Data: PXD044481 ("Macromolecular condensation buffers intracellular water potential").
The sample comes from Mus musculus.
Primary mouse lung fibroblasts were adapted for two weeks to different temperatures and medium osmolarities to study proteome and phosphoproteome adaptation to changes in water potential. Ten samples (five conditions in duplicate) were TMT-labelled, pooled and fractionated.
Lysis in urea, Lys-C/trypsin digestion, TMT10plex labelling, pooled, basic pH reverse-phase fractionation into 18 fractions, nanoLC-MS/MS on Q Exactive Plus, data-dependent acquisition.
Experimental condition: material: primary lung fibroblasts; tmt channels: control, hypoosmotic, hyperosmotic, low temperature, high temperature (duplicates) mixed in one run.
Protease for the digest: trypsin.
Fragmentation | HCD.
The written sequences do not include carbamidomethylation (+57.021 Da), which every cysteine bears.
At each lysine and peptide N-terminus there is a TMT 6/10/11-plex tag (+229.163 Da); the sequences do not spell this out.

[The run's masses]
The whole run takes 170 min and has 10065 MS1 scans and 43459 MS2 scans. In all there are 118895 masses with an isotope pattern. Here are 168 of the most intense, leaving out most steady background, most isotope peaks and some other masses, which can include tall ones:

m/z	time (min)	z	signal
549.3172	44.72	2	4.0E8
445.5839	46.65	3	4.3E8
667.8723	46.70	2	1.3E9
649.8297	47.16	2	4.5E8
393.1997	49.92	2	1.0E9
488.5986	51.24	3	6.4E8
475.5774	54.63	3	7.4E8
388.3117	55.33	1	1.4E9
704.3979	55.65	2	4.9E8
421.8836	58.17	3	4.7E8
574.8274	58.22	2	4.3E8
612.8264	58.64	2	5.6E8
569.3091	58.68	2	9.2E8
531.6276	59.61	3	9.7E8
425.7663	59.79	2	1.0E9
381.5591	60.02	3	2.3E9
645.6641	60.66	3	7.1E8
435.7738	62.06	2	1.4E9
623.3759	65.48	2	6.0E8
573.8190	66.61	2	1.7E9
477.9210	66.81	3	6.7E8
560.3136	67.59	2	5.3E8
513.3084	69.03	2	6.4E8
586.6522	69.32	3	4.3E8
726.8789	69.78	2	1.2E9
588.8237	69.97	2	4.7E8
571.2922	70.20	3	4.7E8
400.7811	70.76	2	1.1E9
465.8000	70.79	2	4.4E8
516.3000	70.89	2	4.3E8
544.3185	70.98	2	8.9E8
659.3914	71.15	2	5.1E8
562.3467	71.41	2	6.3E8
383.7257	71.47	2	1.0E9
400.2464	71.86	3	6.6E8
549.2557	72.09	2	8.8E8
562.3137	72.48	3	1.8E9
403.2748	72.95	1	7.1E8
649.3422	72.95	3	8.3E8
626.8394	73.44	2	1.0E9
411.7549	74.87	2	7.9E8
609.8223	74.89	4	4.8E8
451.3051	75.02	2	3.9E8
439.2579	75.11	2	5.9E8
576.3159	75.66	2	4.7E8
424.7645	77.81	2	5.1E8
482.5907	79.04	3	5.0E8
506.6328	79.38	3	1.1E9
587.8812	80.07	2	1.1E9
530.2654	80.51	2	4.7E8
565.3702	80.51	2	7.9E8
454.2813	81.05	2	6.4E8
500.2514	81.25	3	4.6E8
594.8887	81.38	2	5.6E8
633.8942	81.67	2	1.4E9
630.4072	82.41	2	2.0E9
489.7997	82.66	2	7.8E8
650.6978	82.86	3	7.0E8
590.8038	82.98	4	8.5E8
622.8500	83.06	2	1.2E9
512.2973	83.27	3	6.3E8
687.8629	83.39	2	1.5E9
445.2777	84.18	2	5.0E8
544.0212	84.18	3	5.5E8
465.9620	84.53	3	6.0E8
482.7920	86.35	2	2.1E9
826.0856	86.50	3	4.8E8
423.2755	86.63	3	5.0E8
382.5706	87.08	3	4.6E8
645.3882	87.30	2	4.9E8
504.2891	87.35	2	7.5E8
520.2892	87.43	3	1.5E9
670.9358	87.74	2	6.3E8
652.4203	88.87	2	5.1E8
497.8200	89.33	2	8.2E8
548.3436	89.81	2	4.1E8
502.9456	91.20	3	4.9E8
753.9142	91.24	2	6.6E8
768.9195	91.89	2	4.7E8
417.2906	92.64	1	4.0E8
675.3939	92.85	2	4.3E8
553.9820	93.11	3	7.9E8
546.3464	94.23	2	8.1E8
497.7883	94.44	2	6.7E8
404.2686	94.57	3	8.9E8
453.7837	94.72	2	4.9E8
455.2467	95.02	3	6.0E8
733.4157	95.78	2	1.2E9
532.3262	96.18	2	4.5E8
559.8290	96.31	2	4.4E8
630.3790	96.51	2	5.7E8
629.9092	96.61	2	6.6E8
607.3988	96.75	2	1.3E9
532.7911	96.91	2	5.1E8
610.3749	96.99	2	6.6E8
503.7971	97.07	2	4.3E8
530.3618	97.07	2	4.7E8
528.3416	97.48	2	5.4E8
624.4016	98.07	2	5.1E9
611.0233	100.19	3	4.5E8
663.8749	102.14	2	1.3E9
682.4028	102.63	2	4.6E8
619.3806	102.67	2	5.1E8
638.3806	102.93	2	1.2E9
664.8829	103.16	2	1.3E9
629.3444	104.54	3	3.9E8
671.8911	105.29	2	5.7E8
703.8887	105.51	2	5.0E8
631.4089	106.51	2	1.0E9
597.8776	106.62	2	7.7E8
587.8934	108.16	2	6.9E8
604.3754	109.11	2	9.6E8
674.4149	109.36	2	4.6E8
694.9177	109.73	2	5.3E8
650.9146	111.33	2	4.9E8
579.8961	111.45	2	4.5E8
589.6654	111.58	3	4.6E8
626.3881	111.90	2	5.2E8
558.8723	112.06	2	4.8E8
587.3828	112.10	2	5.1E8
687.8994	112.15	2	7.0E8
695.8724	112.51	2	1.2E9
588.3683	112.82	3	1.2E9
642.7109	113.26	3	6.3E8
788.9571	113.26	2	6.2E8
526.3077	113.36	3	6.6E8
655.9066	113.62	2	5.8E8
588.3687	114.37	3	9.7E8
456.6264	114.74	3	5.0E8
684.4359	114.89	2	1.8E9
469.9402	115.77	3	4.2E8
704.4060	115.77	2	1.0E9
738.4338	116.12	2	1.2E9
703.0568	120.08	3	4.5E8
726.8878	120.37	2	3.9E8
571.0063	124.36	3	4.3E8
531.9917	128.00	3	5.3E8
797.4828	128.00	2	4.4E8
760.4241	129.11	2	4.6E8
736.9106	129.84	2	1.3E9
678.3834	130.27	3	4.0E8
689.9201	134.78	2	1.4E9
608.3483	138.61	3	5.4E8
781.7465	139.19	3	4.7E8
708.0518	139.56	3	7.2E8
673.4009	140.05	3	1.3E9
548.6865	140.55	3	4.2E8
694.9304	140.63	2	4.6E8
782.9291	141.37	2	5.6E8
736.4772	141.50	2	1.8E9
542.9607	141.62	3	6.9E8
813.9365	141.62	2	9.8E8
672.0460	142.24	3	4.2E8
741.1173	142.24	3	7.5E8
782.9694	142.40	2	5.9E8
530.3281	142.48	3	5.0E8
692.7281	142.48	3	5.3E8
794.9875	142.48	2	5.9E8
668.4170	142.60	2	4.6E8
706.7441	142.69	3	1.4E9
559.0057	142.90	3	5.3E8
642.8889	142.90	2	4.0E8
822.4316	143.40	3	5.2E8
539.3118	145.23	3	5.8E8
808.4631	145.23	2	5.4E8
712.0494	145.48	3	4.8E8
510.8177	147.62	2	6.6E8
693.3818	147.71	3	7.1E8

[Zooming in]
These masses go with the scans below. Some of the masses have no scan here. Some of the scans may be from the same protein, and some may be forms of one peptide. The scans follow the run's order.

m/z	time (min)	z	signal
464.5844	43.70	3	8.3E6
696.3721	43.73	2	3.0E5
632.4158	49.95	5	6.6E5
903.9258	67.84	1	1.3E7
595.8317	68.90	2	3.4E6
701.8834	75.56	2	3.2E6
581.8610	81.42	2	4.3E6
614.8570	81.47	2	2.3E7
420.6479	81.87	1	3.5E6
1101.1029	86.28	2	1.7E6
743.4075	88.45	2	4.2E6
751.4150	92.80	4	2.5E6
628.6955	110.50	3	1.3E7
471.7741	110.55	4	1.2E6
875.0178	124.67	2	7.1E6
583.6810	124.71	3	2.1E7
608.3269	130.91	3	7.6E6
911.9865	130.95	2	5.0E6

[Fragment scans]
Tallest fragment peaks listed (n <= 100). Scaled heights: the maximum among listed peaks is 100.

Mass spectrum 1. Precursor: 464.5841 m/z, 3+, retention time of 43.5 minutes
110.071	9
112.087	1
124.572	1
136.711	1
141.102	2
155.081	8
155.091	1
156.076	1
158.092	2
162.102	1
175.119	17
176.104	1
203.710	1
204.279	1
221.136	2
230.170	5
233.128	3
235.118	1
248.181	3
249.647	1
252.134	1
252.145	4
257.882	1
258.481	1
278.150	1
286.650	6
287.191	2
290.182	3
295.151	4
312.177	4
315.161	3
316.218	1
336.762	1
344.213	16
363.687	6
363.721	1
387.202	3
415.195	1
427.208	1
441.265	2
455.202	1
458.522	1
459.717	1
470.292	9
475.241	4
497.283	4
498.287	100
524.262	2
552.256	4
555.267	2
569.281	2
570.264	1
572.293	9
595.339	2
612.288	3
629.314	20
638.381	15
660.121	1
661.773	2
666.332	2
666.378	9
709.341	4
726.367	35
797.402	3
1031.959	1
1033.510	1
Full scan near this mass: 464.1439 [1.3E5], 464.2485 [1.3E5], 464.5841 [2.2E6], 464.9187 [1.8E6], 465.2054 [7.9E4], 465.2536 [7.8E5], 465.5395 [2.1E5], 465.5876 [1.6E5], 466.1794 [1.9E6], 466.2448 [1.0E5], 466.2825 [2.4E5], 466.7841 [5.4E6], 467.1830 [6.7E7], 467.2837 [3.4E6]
Proposed peptides: {"GGPGPAPGPYHR": 0.99}
Protein: Serine/threonine-protein phosphatase 1 regulatory subunit 10 (Ppp1r10, Q80W00)
Identified fragments: 110.071 -> Imm-H, 112.087 -> Imm-R-NH3, 155.081 -> internal GP, 158.092 -> y1-NH3, 175.119 -> y1, 230.170 -> cleaved tag, 252.134 -> internal PGP, 286.650 -> y4++, 287.191 -> b1, 295.151 -> y2-NH3, 312.177 -> y2, 315.161 -> y5++, 316.218 -> a2, 344.213 -> b2, 363.687 -> y6++, 415.195 -> internal PGPY, 441.265 -> b3, 455.202 -> internal GPYH, 470.292 -> a4, 475.241 -> y3, 498.287 -> b4, 552.256 -> internal PGPYH, 555.267 -> y4-NH3, 572.293 -> y4, 595.339 -> b5, 612.288 -> y5-NH3, 629.314 -> y5, 638.381 -> a6, 666.378 -> b6, 709.341 -> y6-NH3, 726.367 -> y6, 797.402 -> y7

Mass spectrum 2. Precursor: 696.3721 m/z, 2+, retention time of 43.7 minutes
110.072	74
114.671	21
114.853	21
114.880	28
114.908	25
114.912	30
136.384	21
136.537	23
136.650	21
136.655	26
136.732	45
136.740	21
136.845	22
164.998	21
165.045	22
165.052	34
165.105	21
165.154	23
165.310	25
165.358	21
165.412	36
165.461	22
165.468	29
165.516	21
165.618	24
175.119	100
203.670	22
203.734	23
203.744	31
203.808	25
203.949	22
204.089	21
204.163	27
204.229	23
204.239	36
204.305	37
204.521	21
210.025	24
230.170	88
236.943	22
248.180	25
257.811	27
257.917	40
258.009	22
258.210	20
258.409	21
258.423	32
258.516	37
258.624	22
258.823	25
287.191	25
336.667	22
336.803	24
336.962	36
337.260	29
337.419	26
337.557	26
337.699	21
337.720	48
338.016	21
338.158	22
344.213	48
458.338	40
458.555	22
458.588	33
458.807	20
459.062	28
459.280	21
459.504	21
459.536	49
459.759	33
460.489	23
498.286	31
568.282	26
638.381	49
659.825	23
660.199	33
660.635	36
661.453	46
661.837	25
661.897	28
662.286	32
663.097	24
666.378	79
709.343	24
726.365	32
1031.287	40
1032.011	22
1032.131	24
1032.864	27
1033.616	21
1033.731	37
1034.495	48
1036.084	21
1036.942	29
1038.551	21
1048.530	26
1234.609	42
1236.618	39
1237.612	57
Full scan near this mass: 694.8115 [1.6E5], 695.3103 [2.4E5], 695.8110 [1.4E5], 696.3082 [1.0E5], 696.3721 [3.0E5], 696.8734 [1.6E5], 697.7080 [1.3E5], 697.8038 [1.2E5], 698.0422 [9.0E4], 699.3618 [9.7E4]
Same neutral mass as scan 1, in a different charge state and at about the same time. Shared peaks include that scan's b1, b2, b4, b6, y1 and y6.
Proposed peptides: {"GGPGPAPGPYHR": 0.90}
Protein: Serine/threonine-protein phosphatase 1 regulatory subunit 10 (Ppp1r10, Q80W00)
Identified fragments: 110.072 -> Imm-H, 175.119 -> y1, 230.170 -> cleaved tag, 287.191 -> b1, 344.213 -> b2, 498.286 -> b4, 638.381 -> a6, 666.378 -> b6, 709.343 -> y6-NH3, 726.365 -> y6, 1048.530 -> y10

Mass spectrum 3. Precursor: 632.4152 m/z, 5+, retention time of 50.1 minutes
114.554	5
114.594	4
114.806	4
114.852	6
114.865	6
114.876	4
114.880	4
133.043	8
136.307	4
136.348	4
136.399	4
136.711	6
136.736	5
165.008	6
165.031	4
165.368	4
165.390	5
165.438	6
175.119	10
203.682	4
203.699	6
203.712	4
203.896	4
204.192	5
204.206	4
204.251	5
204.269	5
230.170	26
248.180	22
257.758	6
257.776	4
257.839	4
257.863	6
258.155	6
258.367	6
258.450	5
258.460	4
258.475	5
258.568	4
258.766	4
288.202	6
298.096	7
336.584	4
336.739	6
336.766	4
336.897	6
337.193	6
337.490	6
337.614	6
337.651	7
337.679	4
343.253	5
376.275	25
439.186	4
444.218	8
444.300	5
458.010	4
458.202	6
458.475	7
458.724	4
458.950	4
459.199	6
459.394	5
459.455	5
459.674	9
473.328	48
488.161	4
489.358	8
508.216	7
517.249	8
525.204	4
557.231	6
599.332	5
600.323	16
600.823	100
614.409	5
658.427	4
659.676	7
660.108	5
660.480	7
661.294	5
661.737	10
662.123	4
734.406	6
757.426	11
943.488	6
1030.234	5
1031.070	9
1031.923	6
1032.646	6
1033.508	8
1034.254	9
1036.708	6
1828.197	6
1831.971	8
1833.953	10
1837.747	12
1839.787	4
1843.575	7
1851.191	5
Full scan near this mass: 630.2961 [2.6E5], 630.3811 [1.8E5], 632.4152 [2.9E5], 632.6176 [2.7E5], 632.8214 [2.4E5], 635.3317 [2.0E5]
Proposed peptides: unassigned

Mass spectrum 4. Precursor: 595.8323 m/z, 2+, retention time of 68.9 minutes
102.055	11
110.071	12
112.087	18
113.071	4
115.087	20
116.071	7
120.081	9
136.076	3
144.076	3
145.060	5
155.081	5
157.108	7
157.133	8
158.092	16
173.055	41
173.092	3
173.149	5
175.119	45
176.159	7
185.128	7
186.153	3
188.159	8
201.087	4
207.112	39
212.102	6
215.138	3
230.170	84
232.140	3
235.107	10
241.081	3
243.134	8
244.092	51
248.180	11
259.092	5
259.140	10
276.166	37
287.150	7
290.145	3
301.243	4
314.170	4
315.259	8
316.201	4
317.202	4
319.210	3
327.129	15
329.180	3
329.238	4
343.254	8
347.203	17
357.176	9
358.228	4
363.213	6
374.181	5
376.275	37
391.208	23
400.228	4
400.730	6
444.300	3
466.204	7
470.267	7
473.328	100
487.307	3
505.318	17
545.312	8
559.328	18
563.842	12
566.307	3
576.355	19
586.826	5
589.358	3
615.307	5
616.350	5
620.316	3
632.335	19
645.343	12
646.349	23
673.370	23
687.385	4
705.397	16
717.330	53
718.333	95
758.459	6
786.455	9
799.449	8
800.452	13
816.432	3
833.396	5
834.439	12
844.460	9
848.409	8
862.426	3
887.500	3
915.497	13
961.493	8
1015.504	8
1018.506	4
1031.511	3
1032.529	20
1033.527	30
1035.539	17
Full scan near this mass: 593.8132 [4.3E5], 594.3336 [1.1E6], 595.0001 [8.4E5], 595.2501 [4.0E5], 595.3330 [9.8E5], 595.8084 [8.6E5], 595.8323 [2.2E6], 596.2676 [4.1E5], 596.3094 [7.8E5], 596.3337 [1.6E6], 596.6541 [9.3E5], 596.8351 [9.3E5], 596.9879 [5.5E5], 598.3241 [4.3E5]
Proposed peptides: {"LTDNLETR": 0.99}
Protein: Myelin regulatory factor (Myrf, Q3UR85)
Identified fragments: 102.055 -> Imm-E, 112.087 -> Imm-R-NH3, 157.108 -> y1-H2O, 158.092 -> y1-NH3, 175.119 -> y1, 230.170 -> cleaved tag, 259.140 -> y2-NH3, 276.166 -> y2, 315.259 -> a1, 343.254 -> b1, 374.181 -> y6++, 444.300 -> b2, 559.328 -> b3, 586.826 -> precursor-H2O++, 615.307 -> y5-NH3, 632.335 -> y5, 673.370 -> b4, 758.459 -> a5, 786.455 -> b5, 848.409 -> y7, 887.500 -> a6, 915.497 -> b6

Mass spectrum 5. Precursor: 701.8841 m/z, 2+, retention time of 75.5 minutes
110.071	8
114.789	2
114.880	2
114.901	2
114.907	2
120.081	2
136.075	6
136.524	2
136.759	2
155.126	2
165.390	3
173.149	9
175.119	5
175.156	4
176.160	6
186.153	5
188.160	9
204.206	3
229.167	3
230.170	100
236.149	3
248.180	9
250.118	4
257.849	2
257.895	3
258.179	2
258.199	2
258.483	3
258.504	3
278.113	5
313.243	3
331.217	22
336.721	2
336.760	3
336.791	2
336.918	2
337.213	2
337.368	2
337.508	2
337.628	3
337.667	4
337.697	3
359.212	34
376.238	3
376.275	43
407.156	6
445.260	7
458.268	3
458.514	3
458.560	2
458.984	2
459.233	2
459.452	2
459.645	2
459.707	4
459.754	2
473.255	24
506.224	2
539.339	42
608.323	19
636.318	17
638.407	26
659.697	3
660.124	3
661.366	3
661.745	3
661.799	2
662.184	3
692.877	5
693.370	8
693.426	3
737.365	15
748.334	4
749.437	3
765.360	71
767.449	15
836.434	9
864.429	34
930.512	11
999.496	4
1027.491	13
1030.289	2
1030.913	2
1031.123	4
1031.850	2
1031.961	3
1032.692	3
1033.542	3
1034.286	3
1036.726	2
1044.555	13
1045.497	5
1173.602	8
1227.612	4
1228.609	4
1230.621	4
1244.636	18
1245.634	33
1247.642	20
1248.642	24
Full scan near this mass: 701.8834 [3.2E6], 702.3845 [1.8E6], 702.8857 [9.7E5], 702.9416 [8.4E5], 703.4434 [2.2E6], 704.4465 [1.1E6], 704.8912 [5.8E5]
Proposed peptides: {"ENYEVYK": 0.99}
Protein: DnaJ homolog subfamily C member 25 (Dnajc25, A2ALW5)
Identified fragments: 136.075 -> Imm-Y, 230.170 -> cleaved tag, 250.118 -> internal NY-CO, 278.113 -> internal NY, 331.217 -> a1, 359.212 -> b1, 376.275 -> y1, 407.156 -> internal NYE, 445.260 -> a2, 473.255 -> b2, 506.224 -> internal NYEV, 539.339 -> y2, 608.323 -> a3, 636.318 -> b3, 638.407 -> y3, 692.877 -> precursor-H2O++, 693.370 -> precursor-NH3++, 737.365 -> a4, 748.334 -> b4-NH3, 749.437 -> y4-H2O, 765.360 -> b4, 767.449 -> y4, 836.434 -> a5, 864.429 -> b5, 930.512 -> y5, 999.496 -> a6, 1027.491 -> b6, 1044.555 -> y6

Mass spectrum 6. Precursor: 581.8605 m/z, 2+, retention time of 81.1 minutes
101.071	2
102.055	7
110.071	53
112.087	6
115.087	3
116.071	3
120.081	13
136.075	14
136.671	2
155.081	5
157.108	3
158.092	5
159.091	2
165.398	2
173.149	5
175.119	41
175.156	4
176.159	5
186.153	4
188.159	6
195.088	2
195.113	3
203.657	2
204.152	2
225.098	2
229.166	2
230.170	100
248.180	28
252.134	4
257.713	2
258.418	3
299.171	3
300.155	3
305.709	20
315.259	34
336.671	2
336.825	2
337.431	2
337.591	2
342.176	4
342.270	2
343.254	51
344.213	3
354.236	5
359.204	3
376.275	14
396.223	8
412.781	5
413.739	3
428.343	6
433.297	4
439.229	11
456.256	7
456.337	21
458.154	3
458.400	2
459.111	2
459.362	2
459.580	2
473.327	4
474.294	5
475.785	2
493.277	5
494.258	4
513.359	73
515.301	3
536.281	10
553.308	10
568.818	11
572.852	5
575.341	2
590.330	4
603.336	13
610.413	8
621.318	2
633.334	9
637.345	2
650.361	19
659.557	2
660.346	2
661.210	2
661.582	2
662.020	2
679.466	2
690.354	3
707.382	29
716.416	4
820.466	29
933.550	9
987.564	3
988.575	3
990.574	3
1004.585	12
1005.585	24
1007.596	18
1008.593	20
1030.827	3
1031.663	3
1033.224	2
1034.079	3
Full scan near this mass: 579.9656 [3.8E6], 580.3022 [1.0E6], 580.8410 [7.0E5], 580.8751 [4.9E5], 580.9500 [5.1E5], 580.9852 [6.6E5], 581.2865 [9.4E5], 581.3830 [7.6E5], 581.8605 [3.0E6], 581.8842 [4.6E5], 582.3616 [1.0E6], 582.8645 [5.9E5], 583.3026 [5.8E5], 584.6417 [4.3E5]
Proposed peptides: {"LLGPPPPSR": 0.99}
Protein: Serine/threonine-protein phosphatase 1 regulatory subunit 10 (Ppp1r10, Q80W00)
Identified fragments: 112.087 -> Imm-R-NH3, 155.081 -> internal GP, 157.108 -> y1-H2O, 158.092 -> y1-NH3, 175.119 -> y1, 195.113 -> internal PP, 230.170 -> cleaved tag, 252.134 -> internal GPP, 315.259 -> a1, 342.176 -> y3-NH3, 343.254 -> b1, 359.204 -> y3, 428.343 -> a2, 439.229 -> y4-NH3, 456.256 -> y4, 456.337 -> b2, 513.359 -> b3, 536.281 -> y5-NH3, 553.308 -> y5, 572.852 -> precursor-H2O++, 610.413 -> b4, 633.334 -> y6-NH3, 650.361 -> y6, 690.354 -> y7-NH3, 707.382 -> y7, 820.466 -> y8

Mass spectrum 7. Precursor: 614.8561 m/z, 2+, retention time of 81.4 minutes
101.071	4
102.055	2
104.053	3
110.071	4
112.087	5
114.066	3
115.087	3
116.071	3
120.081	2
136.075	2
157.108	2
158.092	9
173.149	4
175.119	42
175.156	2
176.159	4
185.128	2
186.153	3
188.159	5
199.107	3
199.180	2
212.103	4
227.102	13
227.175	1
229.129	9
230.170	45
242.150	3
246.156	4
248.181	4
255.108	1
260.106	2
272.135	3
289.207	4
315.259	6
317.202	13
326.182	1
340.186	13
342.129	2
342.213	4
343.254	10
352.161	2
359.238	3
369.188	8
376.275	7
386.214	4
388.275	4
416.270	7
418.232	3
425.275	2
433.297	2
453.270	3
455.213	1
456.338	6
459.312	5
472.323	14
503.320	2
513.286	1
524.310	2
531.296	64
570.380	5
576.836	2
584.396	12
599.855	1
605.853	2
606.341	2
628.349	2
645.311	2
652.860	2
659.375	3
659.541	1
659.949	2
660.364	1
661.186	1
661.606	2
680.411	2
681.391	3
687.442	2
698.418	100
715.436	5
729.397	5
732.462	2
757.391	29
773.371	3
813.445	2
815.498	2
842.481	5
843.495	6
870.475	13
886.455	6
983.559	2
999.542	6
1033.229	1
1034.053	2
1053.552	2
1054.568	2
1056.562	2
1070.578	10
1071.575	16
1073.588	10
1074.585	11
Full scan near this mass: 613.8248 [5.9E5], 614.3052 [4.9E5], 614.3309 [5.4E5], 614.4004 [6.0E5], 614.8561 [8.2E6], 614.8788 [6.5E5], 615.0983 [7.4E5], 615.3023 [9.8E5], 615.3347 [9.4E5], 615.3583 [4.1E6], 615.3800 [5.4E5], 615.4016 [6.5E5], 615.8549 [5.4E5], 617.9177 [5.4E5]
Proposed peptides: {"SVDPEIIAR": 0.99}
Protein: ATP-dependent zinc metalloprotease YME1L1 (Yme1l1, O88967)
Identified fragments: 102.055 -> Imm-E, 112.087 -> Imm-R-NH3, 157.108 -> y1-H2O, 158.092 -> y1-NH3, 175.119 -> y1, 185.128 -> internal IA, 199.107 -> internal PE-CO, 199.180 -> internal II-CO, 227.102 -> internal PE, 227.175 -> internal II, 229.129 -> y2-NH3, 230.170 -> cleaved tag, 246.156 -> y2, 289.207 -> a1, 317.202 -> b1, 340.186 -> internal PEI, 342.129 -> internal DPE, 342.213 -> y3-NH3, 359.238 -> y3, 388.275 -> a2, 416.270 -> b2, 453.270 -> internal PEII, 455.213 -> internal DPEI, 472.323 -> y4, 513.286 -> b3-H2O, 524.310 -> internal PEIIA, 531.296 -> b3, 605.853 -> precursor-H2O++, 606.341 -> precursor-NH3++, 628.349 -> b4, 680.411 -> y6-H2O, 681.391 -> y6-NH3, 698.418 -> y6, 729.397 -> a5, 757.391 -> b5, 813.445 -> y7, 842.481 -> a6, 870.475 -> b6, 983.559 -> b7

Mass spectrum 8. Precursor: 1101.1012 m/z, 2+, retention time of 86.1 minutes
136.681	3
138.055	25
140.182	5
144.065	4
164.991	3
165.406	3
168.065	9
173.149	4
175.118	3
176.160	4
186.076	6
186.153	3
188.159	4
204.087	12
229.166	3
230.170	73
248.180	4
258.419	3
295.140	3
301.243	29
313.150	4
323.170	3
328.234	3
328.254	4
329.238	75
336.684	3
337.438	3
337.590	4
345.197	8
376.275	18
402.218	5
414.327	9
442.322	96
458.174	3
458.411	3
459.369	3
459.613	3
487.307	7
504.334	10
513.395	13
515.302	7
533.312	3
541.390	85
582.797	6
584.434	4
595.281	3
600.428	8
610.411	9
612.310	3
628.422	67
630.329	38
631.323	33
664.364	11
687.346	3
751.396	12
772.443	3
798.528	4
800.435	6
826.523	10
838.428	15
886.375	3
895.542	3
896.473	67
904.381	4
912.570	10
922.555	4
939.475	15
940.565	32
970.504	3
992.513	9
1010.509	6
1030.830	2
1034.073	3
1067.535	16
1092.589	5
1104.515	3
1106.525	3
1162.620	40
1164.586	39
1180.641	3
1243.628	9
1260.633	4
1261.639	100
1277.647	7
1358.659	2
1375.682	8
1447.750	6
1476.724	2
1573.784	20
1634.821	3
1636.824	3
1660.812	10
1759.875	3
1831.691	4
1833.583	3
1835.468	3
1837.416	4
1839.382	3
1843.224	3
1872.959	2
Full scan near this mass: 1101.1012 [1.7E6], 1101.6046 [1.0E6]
Proposed peptides: {"VLVSPTNPPGATSSCQK": 0.99}
Protein: General vesicular transport factor p115 (Uso1, Q9Z1Z0)
Identified fragments: 230.170 -> cleaved tag, 295.140 -> internal PTN-H2O, 301.243 -> a1, 313.150 -> internal PTN, 323.170 -> internal PPGA, 329.238 -> b1, 376.275 -> y1, 414.327 -> a2, 442.322 -> b2, 487.307 -> y2-NH3, 504.334 -> y2, 513.395 -> a3, 541.390 -> b3, 582.797 -> y9++, 600.428 -> a4, 610.411 -> b4-H2O, 628.422 -> b4, 631.323 -> y10++, 664.364 -> y3, 751.396 -> y4, 798.528 -> a6, 826.523 -> b6, 838.428 -> y5, 912.570 -> a7, 922.555 -> b7-H2O, 939.475 -> y6, 940.565 -> b7, 1010.509 -> y7, 1067.535 -> y8, 1092.589 -> precursor-NH3++, 1164.586 -> y9, 1243.628 -> y10-H2O, 1261.639 -> y10, 1358.659 -> y11-NH3, 1375.682 -> y11, 1476.724 -> y12, 1573.784 -> y13, 1660.812 -> y14, 1759.875 -> y15, 1872.959 -> y16

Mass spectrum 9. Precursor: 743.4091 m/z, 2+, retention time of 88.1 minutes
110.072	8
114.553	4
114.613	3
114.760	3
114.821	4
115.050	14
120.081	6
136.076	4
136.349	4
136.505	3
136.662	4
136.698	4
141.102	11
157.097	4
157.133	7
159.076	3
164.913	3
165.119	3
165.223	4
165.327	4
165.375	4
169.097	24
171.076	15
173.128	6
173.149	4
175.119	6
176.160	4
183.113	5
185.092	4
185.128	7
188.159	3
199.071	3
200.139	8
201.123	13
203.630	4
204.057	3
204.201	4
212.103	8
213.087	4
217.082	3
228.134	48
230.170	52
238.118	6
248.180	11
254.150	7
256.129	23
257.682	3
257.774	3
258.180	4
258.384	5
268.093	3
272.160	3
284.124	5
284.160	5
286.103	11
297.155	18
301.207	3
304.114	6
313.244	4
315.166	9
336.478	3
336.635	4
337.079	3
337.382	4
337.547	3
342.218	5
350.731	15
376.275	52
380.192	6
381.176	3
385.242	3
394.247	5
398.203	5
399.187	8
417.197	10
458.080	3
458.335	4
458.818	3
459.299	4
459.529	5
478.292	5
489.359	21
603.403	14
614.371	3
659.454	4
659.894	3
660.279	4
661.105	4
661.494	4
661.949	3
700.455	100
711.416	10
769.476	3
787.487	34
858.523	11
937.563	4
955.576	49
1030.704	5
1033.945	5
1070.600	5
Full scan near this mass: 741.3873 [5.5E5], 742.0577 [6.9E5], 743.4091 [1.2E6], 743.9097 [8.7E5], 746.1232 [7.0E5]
Proposed peptides: unidentified

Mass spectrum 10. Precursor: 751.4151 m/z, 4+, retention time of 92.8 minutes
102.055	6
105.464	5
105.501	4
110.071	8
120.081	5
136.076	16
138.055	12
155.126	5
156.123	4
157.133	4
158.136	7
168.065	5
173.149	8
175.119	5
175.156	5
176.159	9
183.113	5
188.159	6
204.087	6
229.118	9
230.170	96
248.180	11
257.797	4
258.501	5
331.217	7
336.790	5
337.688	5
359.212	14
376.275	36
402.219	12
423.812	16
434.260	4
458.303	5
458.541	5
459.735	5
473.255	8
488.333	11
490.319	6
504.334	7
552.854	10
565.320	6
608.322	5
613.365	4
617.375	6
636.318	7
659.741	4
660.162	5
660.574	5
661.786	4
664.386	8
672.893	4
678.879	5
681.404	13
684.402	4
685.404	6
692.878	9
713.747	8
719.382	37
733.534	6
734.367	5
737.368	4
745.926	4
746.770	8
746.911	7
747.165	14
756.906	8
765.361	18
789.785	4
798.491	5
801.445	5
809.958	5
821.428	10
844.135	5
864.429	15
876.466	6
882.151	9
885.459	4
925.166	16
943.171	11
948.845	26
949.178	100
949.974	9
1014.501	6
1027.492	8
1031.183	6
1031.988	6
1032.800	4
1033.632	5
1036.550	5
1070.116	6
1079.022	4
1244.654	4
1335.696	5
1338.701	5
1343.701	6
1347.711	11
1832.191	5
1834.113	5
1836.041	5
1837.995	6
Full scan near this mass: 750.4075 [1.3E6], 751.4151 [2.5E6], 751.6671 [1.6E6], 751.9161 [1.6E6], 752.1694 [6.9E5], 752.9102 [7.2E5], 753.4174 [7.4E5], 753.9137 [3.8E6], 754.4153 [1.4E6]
Relative to scan 5, this peptide measures about 1599.88 Da heavier. Recurring here: scan 5's b1, b2, b3, b4, b5, b6 and y1.
Proposed peptides: {"ENYEVYKQEQEEELKK": 0.99}
Protein: DnaJ homolog subfamily C member 25 (Dnajc25, A2ALW5)
Identified fragments: 102.055 -> Imm-E, 136.076 -> Imm-Y, 230.170 -> cleaved tag, 331.217 -> a1, 359.212 -> b1, 376.275 -> y1, 423.812 -> y3++, 473.255 -> b2, 488.333 -> y4++, 552.854 -> y5++, 608.322 -> a3, 617.375 -> y6++, 636.318 -> b3, 672.893 -> y7-NH3++, 681.404 -> y7++, 692.878 -> b7++, 713.747 -> y11+++, 733.534 -> y2, 737.368 -> a4, 745.926 -> y8++, 746.770 -> y12+++, 746.911 -> precursor-H2O++++, 747.165 -> precursor-NH3++++, 756.906 -> b8++, 765.361 -> b4, 789.785 -> y13+++, 801.445 -> y9-NH3++, 809.958 -> y9++, 821.428 -> b9++, 844.135 -> y14+++, 864.429 -> b5, 876.466 -> b15+++, 882.151 -> y15+++, 885.459 -> b10++, 949.974 -> b11++, 1014.501 -> b12++, 1027.492 -> b6, 1070.116 -> y11++, 1079.022 -> b13++

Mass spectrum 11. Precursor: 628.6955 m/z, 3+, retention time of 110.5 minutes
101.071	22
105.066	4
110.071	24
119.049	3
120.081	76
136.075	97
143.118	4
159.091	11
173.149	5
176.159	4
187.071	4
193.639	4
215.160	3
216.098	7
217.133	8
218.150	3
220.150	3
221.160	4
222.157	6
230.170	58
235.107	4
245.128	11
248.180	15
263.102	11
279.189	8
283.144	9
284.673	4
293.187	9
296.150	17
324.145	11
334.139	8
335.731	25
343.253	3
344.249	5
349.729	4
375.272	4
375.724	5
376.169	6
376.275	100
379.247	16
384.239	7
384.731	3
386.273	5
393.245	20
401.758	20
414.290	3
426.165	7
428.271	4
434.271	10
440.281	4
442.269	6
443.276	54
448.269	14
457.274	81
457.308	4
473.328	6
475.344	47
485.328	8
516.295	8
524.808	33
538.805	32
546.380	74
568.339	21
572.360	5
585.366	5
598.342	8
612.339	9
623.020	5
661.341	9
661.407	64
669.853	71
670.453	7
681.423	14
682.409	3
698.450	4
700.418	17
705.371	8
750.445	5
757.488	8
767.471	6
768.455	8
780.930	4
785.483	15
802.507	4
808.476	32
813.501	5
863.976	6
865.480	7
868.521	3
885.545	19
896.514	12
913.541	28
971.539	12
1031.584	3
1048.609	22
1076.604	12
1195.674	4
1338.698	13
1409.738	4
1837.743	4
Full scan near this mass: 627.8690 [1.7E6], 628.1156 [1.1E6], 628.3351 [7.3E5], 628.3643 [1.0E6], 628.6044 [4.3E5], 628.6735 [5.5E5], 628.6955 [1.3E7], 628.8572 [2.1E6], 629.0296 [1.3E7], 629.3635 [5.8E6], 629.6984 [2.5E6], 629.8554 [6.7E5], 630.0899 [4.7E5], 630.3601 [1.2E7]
Proposed peptides: {"RAQLSQYFDAVK": 0.99}
Protein: WW domain-binding protein 11 (Wbp11, Q923D5)
Identified fragments: 101.071 -> Imm-Q, 120.081 -> Imm-F, 136.075 -> Imm-Y, 187.071 -> internal DA, 193.639 -> b1++, 216.098 -> internal SQ, 220.150 -> b2-H2O++, 230.170 -> cleaved tag, 235.107 -> internal FD-CO, 263.102 -> internal FD, 284.673 -> b3-NH3++, 293.187 -> b3++, 334.139 -> internal FDA, 349.729 -> b4++, 376.275 -> y1, 384.239 -> b5-H2O++, 384.731 -> b5-NH3++, 386.273 -> b1, 393.245 -> b5++, 426.165 -> internal YFD, 440.281 -> b2-NH3, 448.269 -> b6-H2O++, 457.274 -> b6++, 457.308 -> b2, 475.344 -> y2, 538.805 -> b7++, 546.380 -> y3, 568.339 -> b3-NH3, 585.366 -> b3, 612.339 -> b8++, 623.020 -> precursor-NH3+++, 661.341 -> b9-NH3++, 661.407 -> y4, 669.853 -> b9++, 670.453 -> a4, 681.423 -> b4-NH3, 698.450 -> b4, 705.371 -> b10++, 757.488 -> a5, 767.471 -> b5-H2O, 768.455 -> b5-NH3, 785.483 -> b5, 808.476 -> y5, 885.545 -> a6, 896.514 -> b6-NH3, 913.541 -> b6, 971.539 -> y6, 1048.609 -> a7, 1076.604 -> b7, 1338.698 -> b9, 1409.738 -> b10

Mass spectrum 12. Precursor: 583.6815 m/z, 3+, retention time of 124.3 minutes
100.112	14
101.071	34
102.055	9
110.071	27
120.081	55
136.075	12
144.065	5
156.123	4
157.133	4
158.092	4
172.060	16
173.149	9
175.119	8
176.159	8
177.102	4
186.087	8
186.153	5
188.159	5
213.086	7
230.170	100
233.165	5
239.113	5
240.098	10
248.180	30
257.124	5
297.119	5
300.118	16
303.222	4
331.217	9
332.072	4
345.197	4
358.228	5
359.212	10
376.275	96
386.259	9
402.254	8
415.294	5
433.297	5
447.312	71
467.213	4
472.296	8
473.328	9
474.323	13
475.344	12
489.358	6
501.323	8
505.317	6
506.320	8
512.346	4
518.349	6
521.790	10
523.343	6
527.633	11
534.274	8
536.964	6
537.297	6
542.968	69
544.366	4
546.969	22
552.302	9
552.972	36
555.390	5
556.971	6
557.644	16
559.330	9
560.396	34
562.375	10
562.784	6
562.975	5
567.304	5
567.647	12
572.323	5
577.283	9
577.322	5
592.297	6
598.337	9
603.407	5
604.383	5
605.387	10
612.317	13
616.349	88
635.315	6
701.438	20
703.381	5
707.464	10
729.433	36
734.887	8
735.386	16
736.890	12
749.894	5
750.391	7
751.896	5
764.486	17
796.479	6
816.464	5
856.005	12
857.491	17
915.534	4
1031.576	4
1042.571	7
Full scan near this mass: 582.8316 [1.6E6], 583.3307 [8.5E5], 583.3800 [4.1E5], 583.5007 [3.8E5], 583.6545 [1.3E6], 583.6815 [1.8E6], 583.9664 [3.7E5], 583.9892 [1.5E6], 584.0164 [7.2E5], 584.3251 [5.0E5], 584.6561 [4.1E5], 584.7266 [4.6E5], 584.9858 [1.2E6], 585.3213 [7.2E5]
Proposed peptides: {"ELSGIQQGFLAK": 0.99}
Protein: BAG family molecular chaperone regulator 1 (Bag1, Q60739)
Identified fragments: 101.071 -> Imm-Q, 102.055 -> Imm-E, 120.081 -> Imm-F, 230.170 -> cleaved tag, 331.217 -> a1, 359.212 -> b1, 376.275 -> y1, 447.312 -> y2, 472.296 -> b2, 559.330 -> b3, 560.396 -> y3, 598.337 -> b4-H2O, 616.349 -> b4, 701.438 -> a5, 707.464 -> y4, 729.433 -> b5, 764.486 -> y5, 857.491 -> b6, 1042.571 -> b8

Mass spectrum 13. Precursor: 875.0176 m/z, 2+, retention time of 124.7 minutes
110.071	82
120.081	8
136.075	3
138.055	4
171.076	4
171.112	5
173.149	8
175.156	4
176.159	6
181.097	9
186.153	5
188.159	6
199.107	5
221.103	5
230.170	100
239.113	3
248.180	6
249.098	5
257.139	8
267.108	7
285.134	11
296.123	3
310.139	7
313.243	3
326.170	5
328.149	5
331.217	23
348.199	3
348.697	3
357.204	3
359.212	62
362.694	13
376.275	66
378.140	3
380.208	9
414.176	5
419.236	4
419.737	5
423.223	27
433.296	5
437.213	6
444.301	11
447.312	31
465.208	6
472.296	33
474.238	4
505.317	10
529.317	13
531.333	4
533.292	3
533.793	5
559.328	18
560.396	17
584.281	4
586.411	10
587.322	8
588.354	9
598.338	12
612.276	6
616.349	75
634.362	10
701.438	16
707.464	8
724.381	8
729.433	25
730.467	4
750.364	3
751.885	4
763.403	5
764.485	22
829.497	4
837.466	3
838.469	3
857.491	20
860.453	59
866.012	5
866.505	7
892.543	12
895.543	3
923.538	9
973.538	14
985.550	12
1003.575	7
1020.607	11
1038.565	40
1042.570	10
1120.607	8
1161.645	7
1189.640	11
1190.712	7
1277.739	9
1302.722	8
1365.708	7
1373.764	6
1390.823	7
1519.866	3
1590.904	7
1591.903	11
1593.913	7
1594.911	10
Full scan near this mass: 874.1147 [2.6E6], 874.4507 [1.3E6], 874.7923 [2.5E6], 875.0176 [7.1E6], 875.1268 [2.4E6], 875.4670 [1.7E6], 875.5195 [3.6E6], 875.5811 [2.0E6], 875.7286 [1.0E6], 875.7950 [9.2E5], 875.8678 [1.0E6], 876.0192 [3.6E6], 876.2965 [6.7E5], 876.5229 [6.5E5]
Same neutral mass as scan 12, at another charge and at about the same time. Shared peaks include scan 12's b5, b6, b8, y1, y2, y3, y4 and y5.
Proposed peptides: {"ELSGIQQGFLAK": 0.99}
Protein: BAG family molecular chaperone regulator 1 (Bag1, Q60739)
Identified fragments: 120.081 -> Imm-F, 171.112 -> internal GI, 230.170 -> cleaved tag, 331.217 -> a1, 359.212 -> b1, 376.275 -> y1, 444.301 -> a2, 447.312 -> y2, 472.296 -> b2, 531.333 -> a3, 559.328 -> b3, 560.396 -> y3, 588.354 -> a4, 598.338 -> b4-H2O, 616.349 -> b4, 701.438 -> a5, 707.464 -> y4, 729.433 -> b5, 764.485 -> y5, 829.497 -> a6, 857.491 -> b6, 866.012 -> precursor-H2O++, 866.505 -> precursor-NH3++, 892.543 -> y6, 985.550 -> b7, 1003.575 -> y7-NH3, 1020.607 -> y7, 1042.570 -> b8, 1161.645 -> a9, 1189.640 -> b9, 1190.712 -> y9, 1277.739 -> y10, 1302.722 -> b10, 1373.764 -> b11, 1390.823 -> y11

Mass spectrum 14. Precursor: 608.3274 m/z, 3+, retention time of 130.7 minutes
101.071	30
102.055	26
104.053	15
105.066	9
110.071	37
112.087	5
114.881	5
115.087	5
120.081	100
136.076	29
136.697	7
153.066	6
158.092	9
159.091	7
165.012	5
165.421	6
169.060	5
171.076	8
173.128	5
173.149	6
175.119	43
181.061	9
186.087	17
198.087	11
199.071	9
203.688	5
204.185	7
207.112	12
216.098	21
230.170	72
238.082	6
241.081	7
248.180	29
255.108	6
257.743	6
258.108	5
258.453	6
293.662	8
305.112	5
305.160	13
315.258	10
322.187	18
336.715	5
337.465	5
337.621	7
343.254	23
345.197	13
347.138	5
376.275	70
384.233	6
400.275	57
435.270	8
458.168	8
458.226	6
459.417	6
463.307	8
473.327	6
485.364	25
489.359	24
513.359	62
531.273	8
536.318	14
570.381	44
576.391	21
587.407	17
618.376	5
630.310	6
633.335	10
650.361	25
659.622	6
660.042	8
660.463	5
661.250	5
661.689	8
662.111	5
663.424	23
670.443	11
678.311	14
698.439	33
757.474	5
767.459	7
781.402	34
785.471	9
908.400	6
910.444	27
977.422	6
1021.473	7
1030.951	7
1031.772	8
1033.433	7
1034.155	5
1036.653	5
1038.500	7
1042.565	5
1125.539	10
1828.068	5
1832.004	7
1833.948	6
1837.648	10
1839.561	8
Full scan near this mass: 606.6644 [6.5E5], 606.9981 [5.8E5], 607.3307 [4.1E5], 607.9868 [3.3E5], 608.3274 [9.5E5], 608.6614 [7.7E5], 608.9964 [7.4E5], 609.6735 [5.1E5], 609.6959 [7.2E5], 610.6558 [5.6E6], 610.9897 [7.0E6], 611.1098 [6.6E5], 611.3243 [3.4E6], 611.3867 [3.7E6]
Proposed peptides: {"LGIGQSQEMNTLFR": 0.99}
Protein: La-related protein 1 (Larp1, Q6ZQ58)
Identified fragments: 101.071 -> Imm-Q, 102.055 -> Imm-E, 104.053 -> Imm-M, 112.087 -> Imm-R-NH3, 120.081 -> Imm-F, 158.092 -> y1-NH3, 175.119 -> y1, 186.087 -> internal GQ, 198.087 -> internal QS-H2O, 216.098 -> internal QS, 230.170 -> cleaved tag, 258.108 -> internal QE, 305.160 -> y2-NH3, 315.258 -> a1, 322.187 -> y2, 343.254 -> b1, 347.138 -> internal MNT, 400.275 -> b2, 435.270 -> y3, 485.364 -> a3, 513.359 -> b3, 536.318 -> y4, 570.381 -> b4, 633.335 -> y5-NH3, 650.361 -> y5, 670.443 -> a5, 698.439 -> b5, 757.474 -> a6, 767.459 -> b6-H2O, 781.402 -> y6, 785.471 -> b6, 910.444 -> y7, 1021.473 -> y8-NH3, 1038.500 -> y8, 1042.565 -> b8, 1125.539 -> y9

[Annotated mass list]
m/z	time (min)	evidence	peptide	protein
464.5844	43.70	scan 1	GGPGPAPGPYHR	Ppp1r10
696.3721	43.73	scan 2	GGPGPAPGPYHR	Ppp1r10
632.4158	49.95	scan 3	unknown	-
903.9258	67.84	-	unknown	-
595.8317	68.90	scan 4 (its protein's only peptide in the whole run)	LTDNLETR	Myrf (rests on one peptide)
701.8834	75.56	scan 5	ENYEVYK	Dnajc25
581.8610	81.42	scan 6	LLGPPPPSR	Ppp1r10
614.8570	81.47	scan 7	SVDPEIIAR	Yme1l1
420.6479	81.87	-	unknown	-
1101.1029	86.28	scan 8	VLVSPTNPPGATSSCQK	Uso1
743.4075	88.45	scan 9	unknown	-
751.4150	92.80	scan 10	ENYEVYKQEQEEELKK	Dnajc25
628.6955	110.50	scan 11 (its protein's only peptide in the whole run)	RAQLSQYFDAVK	Wbp11 (rests on one peptide)
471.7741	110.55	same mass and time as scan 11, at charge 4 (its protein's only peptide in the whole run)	RAQLSQYFDAVK	Wbp11 (rests on one peptide)
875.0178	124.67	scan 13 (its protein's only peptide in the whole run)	ELSGIQQGFLAK	Bag1 (rests on one peptide)
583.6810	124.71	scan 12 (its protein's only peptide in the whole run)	ELSGIQQGFLAK	Bag1 (rests on one peptide)
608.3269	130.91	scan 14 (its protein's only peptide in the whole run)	LGIGQSQEMNTLFR	Larp1 (rests on one peptide)
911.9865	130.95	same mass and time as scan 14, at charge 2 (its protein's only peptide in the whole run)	LGIGQSQEMNTLFR	Larp1 (rests on one peptide)

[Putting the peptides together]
- Scans 1, 2 and 6: 2 peptides of Serine/threonine-protein phosphatase 1 regulatory subunit 10 (Ppp1r10, Q80W00). These scans cover residues 666-674 and 694-705 of its 888 residues.
- Scans 5 and 10: 2 peptides of DnaJ homolog subfamily C member 25 (Dnajc25, A2ALW5). These scans cover residues 314-329 of its 357 residues.